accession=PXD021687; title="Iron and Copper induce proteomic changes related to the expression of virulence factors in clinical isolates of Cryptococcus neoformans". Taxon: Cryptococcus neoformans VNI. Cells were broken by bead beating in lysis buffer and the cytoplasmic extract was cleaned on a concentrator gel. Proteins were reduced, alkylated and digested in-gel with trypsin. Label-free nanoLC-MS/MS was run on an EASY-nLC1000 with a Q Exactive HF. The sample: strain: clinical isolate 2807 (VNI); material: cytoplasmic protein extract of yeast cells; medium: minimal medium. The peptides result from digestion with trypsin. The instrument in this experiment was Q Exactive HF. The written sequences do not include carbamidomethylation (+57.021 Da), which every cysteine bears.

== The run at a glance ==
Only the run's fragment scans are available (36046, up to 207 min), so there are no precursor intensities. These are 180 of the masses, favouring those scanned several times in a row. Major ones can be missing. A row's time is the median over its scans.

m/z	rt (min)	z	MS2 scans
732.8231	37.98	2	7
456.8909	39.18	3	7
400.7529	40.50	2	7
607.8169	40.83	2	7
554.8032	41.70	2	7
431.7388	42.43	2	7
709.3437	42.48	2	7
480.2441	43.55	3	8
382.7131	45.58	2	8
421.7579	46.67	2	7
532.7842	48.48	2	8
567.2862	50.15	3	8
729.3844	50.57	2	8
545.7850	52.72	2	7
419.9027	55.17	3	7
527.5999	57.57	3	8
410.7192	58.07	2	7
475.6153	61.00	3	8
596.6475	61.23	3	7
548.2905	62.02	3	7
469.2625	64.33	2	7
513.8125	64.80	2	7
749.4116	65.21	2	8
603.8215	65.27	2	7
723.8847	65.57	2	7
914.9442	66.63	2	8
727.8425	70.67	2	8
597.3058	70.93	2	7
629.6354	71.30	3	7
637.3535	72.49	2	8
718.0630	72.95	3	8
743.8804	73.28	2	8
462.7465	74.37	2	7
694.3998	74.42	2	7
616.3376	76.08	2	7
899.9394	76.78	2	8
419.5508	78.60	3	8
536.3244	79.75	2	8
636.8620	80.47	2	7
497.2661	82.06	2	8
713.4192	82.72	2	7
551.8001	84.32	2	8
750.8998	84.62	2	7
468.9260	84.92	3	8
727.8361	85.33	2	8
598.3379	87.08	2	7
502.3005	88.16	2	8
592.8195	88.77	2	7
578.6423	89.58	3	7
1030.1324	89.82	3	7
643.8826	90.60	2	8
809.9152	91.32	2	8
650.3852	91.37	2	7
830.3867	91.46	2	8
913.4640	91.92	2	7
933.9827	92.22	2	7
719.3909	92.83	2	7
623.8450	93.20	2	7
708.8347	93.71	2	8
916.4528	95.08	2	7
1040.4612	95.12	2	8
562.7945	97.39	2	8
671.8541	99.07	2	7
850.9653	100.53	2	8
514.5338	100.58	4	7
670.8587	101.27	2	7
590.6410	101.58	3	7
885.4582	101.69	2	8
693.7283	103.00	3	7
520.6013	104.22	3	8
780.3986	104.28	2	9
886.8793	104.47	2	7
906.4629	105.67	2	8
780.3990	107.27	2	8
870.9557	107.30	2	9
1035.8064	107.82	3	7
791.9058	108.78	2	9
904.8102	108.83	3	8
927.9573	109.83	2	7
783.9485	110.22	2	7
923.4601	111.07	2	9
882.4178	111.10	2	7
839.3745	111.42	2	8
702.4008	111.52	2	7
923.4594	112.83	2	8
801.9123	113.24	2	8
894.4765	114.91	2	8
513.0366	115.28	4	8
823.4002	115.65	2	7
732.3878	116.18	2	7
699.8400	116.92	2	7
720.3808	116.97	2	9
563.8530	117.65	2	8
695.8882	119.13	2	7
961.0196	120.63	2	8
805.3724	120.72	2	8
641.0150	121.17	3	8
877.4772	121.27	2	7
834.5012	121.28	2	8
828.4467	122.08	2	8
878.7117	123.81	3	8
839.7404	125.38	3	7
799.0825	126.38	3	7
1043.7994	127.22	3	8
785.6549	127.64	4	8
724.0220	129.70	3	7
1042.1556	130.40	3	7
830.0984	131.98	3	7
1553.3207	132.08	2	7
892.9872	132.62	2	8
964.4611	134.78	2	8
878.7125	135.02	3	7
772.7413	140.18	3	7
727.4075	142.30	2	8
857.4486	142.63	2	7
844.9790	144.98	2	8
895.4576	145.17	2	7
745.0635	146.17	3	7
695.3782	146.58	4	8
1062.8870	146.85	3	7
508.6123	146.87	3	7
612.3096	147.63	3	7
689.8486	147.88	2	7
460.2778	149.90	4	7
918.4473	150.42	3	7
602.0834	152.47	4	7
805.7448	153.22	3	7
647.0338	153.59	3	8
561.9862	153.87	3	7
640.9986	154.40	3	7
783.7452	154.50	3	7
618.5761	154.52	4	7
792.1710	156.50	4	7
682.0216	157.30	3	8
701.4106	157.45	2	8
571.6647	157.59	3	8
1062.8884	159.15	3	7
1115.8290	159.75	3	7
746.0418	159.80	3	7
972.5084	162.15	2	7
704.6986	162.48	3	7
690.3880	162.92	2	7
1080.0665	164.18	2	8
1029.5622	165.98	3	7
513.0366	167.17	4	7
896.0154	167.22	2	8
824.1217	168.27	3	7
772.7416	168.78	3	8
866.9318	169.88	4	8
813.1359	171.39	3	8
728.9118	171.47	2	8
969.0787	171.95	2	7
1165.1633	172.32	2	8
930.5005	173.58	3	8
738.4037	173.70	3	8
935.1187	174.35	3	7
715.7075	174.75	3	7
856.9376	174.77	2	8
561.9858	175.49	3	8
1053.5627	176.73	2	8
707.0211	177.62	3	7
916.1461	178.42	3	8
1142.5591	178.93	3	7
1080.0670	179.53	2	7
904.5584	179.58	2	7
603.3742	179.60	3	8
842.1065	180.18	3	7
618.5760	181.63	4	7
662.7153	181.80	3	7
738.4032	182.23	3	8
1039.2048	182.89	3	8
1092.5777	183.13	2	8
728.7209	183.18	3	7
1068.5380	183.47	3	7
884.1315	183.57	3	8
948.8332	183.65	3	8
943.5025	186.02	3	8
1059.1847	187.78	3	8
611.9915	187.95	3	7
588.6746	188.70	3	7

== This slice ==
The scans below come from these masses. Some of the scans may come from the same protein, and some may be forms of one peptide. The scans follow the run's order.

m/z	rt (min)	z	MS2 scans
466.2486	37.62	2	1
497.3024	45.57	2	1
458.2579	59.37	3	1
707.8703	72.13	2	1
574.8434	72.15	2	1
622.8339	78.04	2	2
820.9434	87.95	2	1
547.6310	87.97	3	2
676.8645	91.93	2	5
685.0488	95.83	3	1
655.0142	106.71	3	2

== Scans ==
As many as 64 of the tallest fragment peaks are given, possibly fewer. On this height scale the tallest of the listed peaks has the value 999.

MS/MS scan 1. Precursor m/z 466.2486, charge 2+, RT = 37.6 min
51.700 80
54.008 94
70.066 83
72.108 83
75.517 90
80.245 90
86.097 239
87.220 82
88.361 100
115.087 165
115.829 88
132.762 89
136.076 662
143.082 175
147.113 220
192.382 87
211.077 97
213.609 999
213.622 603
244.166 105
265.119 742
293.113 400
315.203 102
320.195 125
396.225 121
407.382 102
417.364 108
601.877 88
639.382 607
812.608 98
Interpreted peaks:
70.066: immonium P
86.097: immonium L/I
136.076: immonium Y
147.113: y1
244.166: y2
265.119: a2
293.113: b2
315.203: y3
320.195: y6 2+
396.225: int PNLA
639.382: y6
Assignment: YEPNLAPK
Probability: 0.99

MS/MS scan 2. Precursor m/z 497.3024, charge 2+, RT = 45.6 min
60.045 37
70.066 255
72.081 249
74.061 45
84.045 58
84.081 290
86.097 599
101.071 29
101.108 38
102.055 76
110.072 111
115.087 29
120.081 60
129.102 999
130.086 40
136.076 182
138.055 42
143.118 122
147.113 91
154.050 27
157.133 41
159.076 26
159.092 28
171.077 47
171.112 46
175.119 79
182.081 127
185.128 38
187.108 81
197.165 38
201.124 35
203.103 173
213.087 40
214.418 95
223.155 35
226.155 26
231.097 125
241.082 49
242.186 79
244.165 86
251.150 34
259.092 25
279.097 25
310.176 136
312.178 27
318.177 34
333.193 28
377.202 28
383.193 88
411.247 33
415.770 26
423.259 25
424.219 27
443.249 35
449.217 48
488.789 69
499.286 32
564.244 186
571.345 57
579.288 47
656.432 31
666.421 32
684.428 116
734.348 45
Interpreted peaks:
72.081: immonium V
74.061: immonium T
84.045: immonium E-H2O
84.081: immonium K-NH3
86.097: immonium L/I
101.108: a1
102.055: immonium E
136.076: immonium Y
182.081: y1
242.186: b2
310.176: y2
423.259: y3
443.249: int LETV
488.789: precursor-NH3 2+
571.345: b5
656.432: a6
666.421: b6-H2O
684.428: b6
Assignment: KLETVIKY
Probability: 0.98

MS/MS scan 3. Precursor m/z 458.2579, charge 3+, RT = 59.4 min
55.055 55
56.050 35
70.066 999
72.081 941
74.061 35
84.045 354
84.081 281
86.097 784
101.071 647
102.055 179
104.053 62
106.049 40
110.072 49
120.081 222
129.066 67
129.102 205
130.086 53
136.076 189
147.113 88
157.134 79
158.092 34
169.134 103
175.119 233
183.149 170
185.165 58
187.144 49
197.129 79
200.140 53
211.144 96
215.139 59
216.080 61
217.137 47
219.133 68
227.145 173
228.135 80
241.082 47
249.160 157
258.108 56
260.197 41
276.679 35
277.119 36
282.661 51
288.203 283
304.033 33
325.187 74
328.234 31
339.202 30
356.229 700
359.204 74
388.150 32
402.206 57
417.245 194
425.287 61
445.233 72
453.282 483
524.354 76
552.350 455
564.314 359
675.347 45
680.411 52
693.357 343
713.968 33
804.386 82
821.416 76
Interpreted peaks:
70.066: immonium P
72.081: immonium V
84.045: immonium E-H2O
84.081: immonium K-NH3
86.097: immonium L/I
101.071: immonium Q
102.055: immonium E
120.081: b3-H2O 2+
129.066: int AG
158.092: y1-NH3
169.134: int VP-CO
175.119: y1
197.129: int VP
200.140: b2
227.145: b5 2+
228.135: int VQ
258.108: int QE
276.679: b6 2+
277.119: int EF
282.661: y4 2+
288.203: y2
325.187: int PVQ
328.234: a4
339.202: b4-NH3
356.229: b4
402.206: y6-H2O 2+
417.245: y3
425.287: a5
453.282: b5
524.354: a6
552.350: b6
564.314: y4
675.347: y5-H2O
680.411: b7
693.357: y5
804.386: y6-NH3
821.416: y6
Assignment: KAGVPVQEFEIR
Probability: 0.99

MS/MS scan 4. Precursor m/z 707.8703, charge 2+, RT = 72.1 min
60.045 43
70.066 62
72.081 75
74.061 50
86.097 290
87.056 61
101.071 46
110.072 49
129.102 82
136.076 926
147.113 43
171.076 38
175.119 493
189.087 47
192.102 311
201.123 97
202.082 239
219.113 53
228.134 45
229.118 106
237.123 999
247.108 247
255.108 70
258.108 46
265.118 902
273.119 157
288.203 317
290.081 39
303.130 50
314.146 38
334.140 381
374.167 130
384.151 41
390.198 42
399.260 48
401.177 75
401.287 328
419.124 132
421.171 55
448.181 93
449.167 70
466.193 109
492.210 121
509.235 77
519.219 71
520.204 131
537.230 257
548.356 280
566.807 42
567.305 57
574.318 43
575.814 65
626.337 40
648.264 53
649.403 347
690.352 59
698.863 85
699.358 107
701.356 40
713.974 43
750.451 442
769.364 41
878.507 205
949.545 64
Interpreted peaks:
60.045: immonium S
74.061: immonium T
86.097: immonium L/I
87.056: immonium N
101.071: immonium Q
136.076: immonium Y
171.076: int TS-H2O
175.119: y1
189.087: int TS
202.082: int SN
237.123: a2
247.108: b2-H2O
255.108: int SNA-H2O
265.118: b2
273.119: int SNA
288.203: y2
303.130: int TSN
314.146: int NAQ
334.140: b3-H2O
374.167: int TSNA
401.177: int SNAQ
401.287: y3
448.181: b4-H2O
449.167: b4-NH3
466.193: b4
509.235: a5
519.219: b5-H2O
520.204: b5-NH3
537.230: b5
548.356: y4
566.807: y10-H2O 2+
567.305: y10-NH3 2+
575.814: y10 2+
626.337: y11 2+
648.264: b6-NH3
649.403: y5
698.863: precursor-H2O 2+
699.358: precursor-NH3 2+
750.451: y6
878.507: y7
949.545: y8
Assignment: YTSNAQTTFLLR
Probability: 0.99

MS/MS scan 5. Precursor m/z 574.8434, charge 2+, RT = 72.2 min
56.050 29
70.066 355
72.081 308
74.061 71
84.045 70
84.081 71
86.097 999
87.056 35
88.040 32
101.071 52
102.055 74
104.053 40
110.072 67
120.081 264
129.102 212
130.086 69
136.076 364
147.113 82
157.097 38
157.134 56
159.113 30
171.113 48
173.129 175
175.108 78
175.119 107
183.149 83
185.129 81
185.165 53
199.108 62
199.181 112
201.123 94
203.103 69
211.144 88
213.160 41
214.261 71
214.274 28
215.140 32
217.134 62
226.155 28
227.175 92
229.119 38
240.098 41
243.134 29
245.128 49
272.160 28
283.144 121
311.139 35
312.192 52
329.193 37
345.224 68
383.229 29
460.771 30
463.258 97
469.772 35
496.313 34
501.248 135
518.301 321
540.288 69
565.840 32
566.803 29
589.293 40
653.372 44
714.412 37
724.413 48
Interpreted peaks:
70.066: immonium P
74.061: immonium T
86.097: immonium L/I
88.040: immonium D
110.072: immonium H
175.119: y1
183.149: a2
211.144: b2
312.192: b3
383.229: int PTLA
460.771: y8-H2O 2+
469.772: y8 2+
496.313: b5
518.301: y9 2+
540.288: y4
565.840: precursor-H2O 2+
653.372: y5
724.413: y6
Assignment: IPTLAIHLDR
Probability: 0.99

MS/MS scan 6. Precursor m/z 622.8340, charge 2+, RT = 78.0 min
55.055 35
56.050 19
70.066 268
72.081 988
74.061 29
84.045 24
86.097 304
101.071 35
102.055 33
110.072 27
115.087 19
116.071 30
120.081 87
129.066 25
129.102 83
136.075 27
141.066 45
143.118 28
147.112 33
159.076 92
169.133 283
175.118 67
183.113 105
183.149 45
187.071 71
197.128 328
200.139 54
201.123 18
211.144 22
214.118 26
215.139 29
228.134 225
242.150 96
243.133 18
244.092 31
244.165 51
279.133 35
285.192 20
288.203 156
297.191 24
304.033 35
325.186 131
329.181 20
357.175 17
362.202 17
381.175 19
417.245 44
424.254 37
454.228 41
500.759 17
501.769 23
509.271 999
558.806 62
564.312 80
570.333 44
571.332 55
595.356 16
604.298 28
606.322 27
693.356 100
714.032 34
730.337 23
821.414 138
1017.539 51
Against scan 3, this peptide measures about 128.10 Da lighter. Recurring here: that scan's y1, y2, y3, y4, y5 and y6. Shifted by that mass: that scan's b4 to 228.134 (b3 here), b5 to 325.186 (b4 here), b6 to 424.254 (b5 here).
Interpreted peaks:
70.066: immonium P
72.081: immonium V
84.045: immonium E-H2O
86.097: immonium L/I
101.071: a2
102.055: immonium E
120.081: immonium F
129.066: b2
169.133: int VP-CO
175.118: y1
197.128: int VP
200.139: a3
215.139: int EI-CO
228.134: b3
243.133: int EI
288.203: y2
297.191: a4
325.186: b4
357.175: int VQE
417.245: y3
424.254: b5
454.228: int PVQE
500.759: y8-NH3 2+
509.271: y8 2+
558.806: y9 2+
564.312: y4
693.356: y5
730.337: int PVQEFE
821.414: y6
1017.539: y8
Assignment: AGVPVQEFEIR
Probability: 0.99

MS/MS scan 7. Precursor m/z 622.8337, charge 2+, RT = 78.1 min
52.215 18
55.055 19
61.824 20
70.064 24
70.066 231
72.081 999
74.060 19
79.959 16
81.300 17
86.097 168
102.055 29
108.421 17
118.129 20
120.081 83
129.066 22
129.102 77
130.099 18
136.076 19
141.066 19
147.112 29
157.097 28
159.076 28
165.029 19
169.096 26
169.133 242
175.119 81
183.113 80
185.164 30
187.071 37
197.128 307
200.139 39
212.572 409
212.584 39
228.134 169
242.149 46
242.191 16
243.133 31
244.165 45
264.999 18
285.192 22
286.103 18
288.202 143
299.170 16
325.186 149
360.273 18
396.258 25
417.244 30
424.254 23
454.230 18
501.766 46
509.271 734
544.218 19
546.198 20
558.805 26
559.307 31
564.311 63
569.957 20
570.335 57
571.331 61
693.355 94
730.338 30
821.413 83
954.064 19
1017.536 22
Same precursor as scan 6 and at about the same time. Recurring here: that scan's y2, y3, y4, y5, y6, y8, y8 2+ and y9 2+.
Interpreted peaks:
70.066: immonium P
72.081: immonium V
86.097: immonium L/I
102.055: immonium E
120.081: immonium F
129.066: b2
129.102: int GV-CO
157.097: int GV
169.133: int VP-CO
175.119: y1
197.128: int VP
200.139: a3
228.134: b3
243.133: int EI
288.202: y2
325.186: b4
396.258: a5
417.244: y3
424.254: b5
454.230: int PVQE
509.271: y8 2+
558.805: y9 2+
559.307: y9 2+ 13C
564.311: y4
693.355: y5
730.338: int PVQEFE
821.413: y6
1017.536: y8
Assignment: AGVPVQEFEIR
Probability: 0.99

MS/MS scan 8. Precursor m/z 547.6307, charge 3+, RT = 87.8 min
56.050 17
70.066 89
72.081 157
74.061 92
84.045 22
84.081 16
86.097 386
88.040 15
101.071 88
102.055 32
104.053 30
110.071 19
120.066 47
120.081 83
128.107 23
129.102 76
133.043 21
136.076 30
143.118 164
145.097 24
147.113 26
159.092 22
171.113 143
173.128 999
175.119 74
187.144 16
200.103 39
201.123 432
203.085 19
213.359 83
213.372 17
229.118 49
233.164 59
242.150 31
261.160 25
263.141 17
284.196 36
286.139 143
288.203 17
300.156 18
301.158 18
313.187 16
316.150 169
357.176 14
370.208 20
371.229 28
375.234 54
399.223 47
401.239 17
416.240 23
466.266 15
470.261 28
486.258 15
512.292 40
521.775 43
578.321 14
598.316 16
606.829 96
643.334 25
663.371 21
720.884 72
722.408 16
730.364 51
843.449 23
Interpreted peaks:
72.081: immonium V
74.061: a1
84.045: immonium Q-NH3
86.097: immonium L/I
88.040: immonium D
101.071: immonium Q
104.053: immonium M
110.071: immonium H
143.118: int IG-CO
171.113: int IG
173.128: a2
175.119: y1
200.103: int AQ
201.123: b2
229.118: int DI
242.150: int QL
284.196: int IGL
286.139: int DIG
288.203: y2
313.187: int LAQ
316.150: b3
357.176: y6-NH3 2+
370.208: int GLAQ
375.234: y3
399.223: int DIGL
486.258: b5
512.292: y4
521.775: y9 2+
578.321: y10 2+
598.316: y11-NH3 2+
606.829: y11 2+
643.334: y5
663.371: y12 2+
720.884: y13 2+
730.364: y6
843.449: y7
Assignment: TVDIGLAQLSMHSIR
Probability: 0.99

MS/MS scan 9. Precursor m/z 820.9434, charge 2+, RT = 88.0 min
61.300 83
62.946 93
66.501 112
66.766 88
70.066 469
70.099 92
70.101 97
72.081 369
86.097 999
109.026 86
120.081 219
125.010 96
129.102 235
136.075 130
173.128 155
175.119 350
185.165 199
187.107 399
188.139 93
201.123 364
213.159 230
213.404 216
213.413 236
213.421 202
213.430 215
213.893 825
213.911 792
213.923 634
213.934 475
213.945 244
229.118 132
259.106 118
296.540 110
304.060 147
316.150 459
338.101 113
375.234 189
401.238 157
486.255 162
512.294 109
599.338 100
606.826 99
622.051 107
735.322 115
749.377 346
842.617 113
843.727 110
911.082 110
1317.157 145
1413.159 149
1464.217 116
Same neutral mass as scan 8, in a different charge state and at about the same time. Recurring here: scan 8's b2, b3, b5, y1, y3, y4 and y11 2+.
Interpreted peaks:
72.081: immonium V
86.097: immonium L/I
173.128: a2
175.119: y1
201.123: b2
316.150: b3
375.234: y3
486.255: b5
512.294: y4
599.338: b6
606.826: y11 2+
Assignment: TVDIGLAQLSMHSIR
Probability: 0.99

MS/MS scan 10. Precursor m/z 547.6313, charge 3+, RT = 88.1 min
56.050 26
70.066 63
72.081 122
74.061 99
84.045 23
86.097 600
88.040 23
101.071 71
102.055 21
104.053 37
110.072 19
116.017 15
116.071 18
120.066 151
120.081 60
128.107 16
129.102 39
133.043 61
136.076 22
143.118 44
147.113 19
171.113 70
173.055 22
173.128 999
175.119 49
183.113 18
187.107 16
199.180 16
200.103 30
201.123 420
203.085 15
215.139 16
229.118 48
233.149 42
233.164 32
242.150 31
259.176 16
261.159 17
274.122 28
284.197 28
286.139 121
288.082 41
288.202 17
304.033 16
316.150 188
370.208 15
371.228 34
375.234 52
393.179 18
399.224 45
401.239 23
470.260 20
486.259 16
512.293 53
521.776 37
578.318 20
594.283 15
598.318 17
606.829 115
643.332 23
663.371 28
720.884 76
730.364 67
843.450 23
The same neutral mass as scan 9, at another charge and at about the same time. The peaks in common include scan 9's b2, b3, b5, y1, y3, y4 and y11 2+.
Interpreted peaks:
72.081: immonium V
74.061: a1
84.045: immonium Q-NH3
86.097: immonium L/I
88.040: immonium D
101.071: immonium Q
104.053: immonium M
110.072: immonium H
143.118: int IG-CO
171.113: int IG
173.128: a2
175.119: y1
183.113: b2-H2O
200.103: int AQ
201.123: b2
229.118: int DI
242.150: int QL
284.197: int IGL
286.139: int DIG
288.202: y2
316.150: b3
370.208: int GLAQ
375.234: y3
399.224: int DIGL
486.259: b5
512.293: y4
521.776: y9 2+
578.318: y10 2+
598.318: y11-NH3 2+
606.829: y11 2+
643.332: y5
663.371: y12 2+
720.884: y13 2+
730.364: y6
843.450: y7
Assignment: TVDIGLAQLSMHSIR
Probability: 0.99

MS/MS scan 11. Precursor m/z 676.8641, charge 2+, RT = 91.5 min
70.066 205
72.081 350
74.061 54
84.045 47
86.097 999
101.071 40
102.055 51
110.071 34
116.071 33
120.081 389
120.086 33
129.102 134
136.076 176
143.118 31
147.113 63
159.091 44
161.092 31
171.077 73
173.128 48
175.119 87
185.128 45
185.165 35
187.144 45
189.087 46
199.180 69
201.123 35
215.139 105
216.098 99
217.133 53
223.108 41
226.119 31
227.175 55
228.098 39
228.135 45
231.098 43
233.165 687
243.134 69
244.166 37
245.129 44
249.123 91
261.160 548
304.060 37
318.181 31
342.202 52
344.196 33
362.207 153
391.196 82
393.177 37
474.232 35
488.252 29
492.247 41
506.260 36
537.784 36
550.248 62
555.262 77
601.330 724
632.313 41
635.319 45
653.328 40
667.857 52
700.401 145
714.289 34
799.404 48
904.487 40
Interpreted peaks:
70.066: immonium P
72.081: immonium V
74.061: immonium T
84.045: immonium E-H2O
86.097: immonium L/I
102.055: immonium E
120.081: immonium F
161.092: int TS-CO
171.077: int TS-H2O
173.128: int IS-CO
175.119: y1
189.087: int TS
201.123: int IS
233.165: a2
249.123: int FT
261.160: b2
344.196: b3-H2O
362.207: b3
391.196: y3
393.177: int FTSG
488.252: b5-H2O
506.260: b5
537.784: y10-H2O 2+
601.330: y5
635.319: b6-H2O
653.328: b6
667.857: precursor-H2O 2+
700.401: y6
904.487: y8
Assignment: LFTSGFVPISER
Probability: 0.99

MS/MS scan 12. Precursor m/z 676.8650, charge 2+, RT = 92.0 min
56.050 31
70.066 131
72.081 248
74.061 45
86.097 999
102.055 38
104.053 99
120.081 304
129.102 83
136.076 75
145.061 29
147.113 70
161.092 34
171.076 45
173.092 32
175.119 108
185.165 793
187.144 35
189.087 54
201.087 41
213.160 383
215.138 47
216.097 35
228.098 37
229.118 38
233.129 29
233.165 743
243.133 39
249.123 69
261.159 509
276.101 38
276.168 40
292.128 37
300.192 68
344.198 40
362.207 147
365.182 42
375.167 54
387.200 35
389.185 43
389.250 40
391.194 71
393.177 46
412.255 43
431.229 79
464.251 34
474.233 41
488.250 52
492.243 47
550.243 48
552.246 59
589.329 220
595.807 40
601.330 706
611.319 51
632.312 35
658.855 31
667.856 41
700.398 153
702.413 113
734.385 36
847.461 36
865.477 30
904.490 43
Same precursor as scan 11 and at about the same time. The peaks in common include that scan's b2, b3, y1, y3, y5, y6 and y8.
Interpreted peaks:
70.066: immonium P
72.081: immonium V
74.061: immonium T
86.097: immonium L/I
102.055: immonium E
120.081: immonium F
145.061: int SG
161.092: int TS-CO
171.076: int TS-H2O
175.119: y1
189.087: int TS
233.165: a2
249.123: int FT
261.159: b2
292.128: int SGF
344.198: b3-H2O
362.207: b3
391.194: y3
393.177: int FTSG
431.229: b4-H2O
488.250: b5-H2O
601.330: y5
611.319: y11-H2O 2+
667.856: precursor-H2O 2+
700.398: y6
734.385: b7-H2O
847.461: y7
904.490: y8
Assignment: LFTSGFVPISER
Probability: 0.99

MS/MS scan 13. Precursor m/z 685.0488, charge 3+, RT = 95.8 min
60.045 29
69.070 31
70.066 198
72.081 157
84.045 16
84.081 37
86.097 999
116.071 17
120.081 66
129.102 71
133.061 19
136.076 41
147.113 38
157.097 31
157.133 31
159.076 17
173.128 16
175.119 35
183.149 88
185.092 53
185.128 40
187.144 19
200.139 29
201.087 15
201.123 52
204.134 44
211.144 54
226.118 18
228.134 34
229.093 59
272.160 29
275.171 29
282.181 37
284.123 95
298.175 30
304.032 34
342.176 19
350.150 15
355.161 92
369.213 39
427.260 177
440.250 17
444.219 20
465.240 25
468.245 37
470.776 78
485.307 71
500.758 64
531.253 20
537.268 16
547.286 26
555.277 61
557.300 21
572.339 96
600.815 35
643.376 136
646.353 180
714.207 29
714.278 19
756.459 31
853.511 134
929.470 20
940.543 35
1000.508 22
Interpreted peaks:
60.045: immonium S
70.066: immonium P
72.081: immonium V
84.045: immonium E-H2O
84.081: immonium K-NH3
86.097: immonium L/I
120.081: immonium F
129.102: y1-H2O
147.113: y1
157.097: int SP-CO
157.133: int AI-CO
159.076: int AS
173.128: int IS-CO
183.149: int PI-CO
185.092: int SP
185.128: int AI
200.139: b2
201.087: int AE
201.123: int IS
204.134: y2
211.144: int PI
272.160: int AIS
275.171: y3
282.181: int PIA
284.123: int PAD
298.175: int ISP
355.161: int PADA
369.213: int AISP
427.260: y9 2+
465.240: b9 2+
468.245: int PADAI
470.776: y10 2+
485.307: y5
500.758: b10 2+
547.286: b5
555.277: int PADAIS
557.300: b11 2+
572.339: y6
600.815: b12 2+
643.376: y7
646.353: b6
756.459: y8
853.511: y9
929.470: b9
940.543: y10
1000.508: b10
Assignment: KAEFAVPADAISPIASPLAGK
Probability: 0.99

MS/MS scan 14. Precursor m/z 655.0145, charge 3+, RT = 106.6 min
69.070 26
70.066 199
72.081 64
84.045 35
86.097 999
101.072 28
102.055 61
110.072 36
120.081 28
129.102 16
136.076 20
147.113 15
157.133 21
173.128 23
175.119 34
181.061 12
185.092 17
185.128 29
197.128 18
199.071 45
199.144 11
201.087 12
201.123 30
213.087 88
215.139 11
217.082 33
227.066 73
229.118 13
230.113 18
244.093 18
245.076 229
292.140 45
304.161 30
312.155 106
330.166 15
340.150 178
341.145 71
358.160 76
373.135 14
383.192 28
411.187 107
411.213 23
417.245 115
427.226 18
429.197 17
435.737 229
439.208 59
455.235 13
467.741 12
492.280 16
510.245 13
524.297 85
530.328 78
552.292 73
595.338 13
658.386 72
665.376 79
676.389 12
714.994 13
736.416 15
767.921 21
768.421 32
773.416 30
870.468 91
Interpreted peaks: none made
Assignment: no peptide assigned

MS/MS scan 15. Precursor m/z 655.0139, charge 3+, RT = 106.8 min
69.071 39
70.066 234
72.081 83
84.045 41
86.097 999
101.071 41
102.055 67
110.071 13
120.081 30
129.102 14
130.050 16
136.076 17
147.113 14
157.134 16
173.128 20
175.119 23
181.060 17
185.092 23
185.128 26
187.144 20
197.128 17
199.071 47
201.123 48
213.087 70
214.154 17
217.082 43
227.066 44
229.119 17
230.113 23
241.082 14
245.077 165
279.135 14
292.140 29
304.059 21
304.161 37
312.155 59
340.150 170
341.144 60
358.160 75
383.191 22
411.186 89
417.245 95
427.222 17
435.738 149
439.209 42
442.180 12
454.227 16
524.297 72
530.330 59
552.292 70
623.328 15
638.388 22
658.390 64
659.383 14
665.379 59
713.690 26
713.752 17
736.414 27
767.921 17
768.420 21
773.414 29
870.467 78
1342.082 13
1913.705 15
Interpreted peaks:
70.066: immonium P
72.081: immonium V
84.045: immonium E-H2O
86.097: immonium L/I
102.055: a1
120.081: immonium F
129.102: y1-H2O
147.113: y1
157.134: int LA-CO
185.128: int LA
197.128: int VP
201.123: int DL-CO
217.082: a2
227.066: b2-H2O
229.119: int DL
245.077: b2
340.150: b3-H2O
358.160: b3
411.186: b4-H2O
767.921: y14 2+
768.420: y14 2+ 13C
Assignment: EDLAGKVVPNMSFTLVDK
Probability: 0.35

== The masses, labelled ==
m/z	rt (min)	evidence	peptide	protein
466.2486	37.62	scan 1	YEPNLAPK	aspartyl aminopeptidase (J9VNI6)
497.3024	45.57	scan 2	KLETVIKY	H/ACA ribonucleoprotein complex subunit 2 (J9VLW1)
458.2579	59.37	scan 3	KAGVPVQEFEIR	aspartyl aminopeptidase (J9VNI6)
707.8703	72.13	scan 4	YTSNAQTTFLLR	aspartyl aminopeptidase (J9VNI6)
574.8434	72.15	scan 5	IPTLAIHLDR	aspartyl aminopeptidase (J9VNI6)
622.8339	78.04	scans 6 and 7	AGVPVQEFEIR	aspartyl aminopeptidase (J9VNI6)
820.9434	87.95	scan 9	TVDIGLAQLSMHSIR	aspartyl aminopeptidase (J9VNI6)
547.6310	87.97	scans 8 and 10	TVDIGLAQLSMHSIR	aspartyl aminopeptidase (J9VNI6)
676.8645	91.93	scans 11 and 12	LFTSGFVPISER	aspartyl aminopeptidase (J9VNI6)
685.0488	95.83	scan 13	KAEFAVPADAISPIASPLAGK	H/ACA ribonucleoprotein complex subunit 2 (J9VLW1)
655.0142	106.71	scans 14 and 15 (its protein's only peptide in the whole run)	EDLAGKVVPNMSFTLVDK (only a guess)	SCYL protein kinase (J9VRR0), if the peptide is right (rests on one peptide)

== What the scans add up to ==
- Scans 1, 3, 4, 5, 6, 7, 8, 9, 10, 11 and 12: 7 peptides of aspartyl aminopeptidase (CNAG_01169, J9VNI6). These scans cover residues 57-68, 185-194, 407-414, 429-440, 445-456 and 475-489 of its 523 residues.
- Scans 2 and 13: 2 peptides of H/ACA ribonucleoprotein complex subunit 2 (CNAG_02378, J9VLW1). These scans cover residues 78-98 and 218-225 of its 225 residues.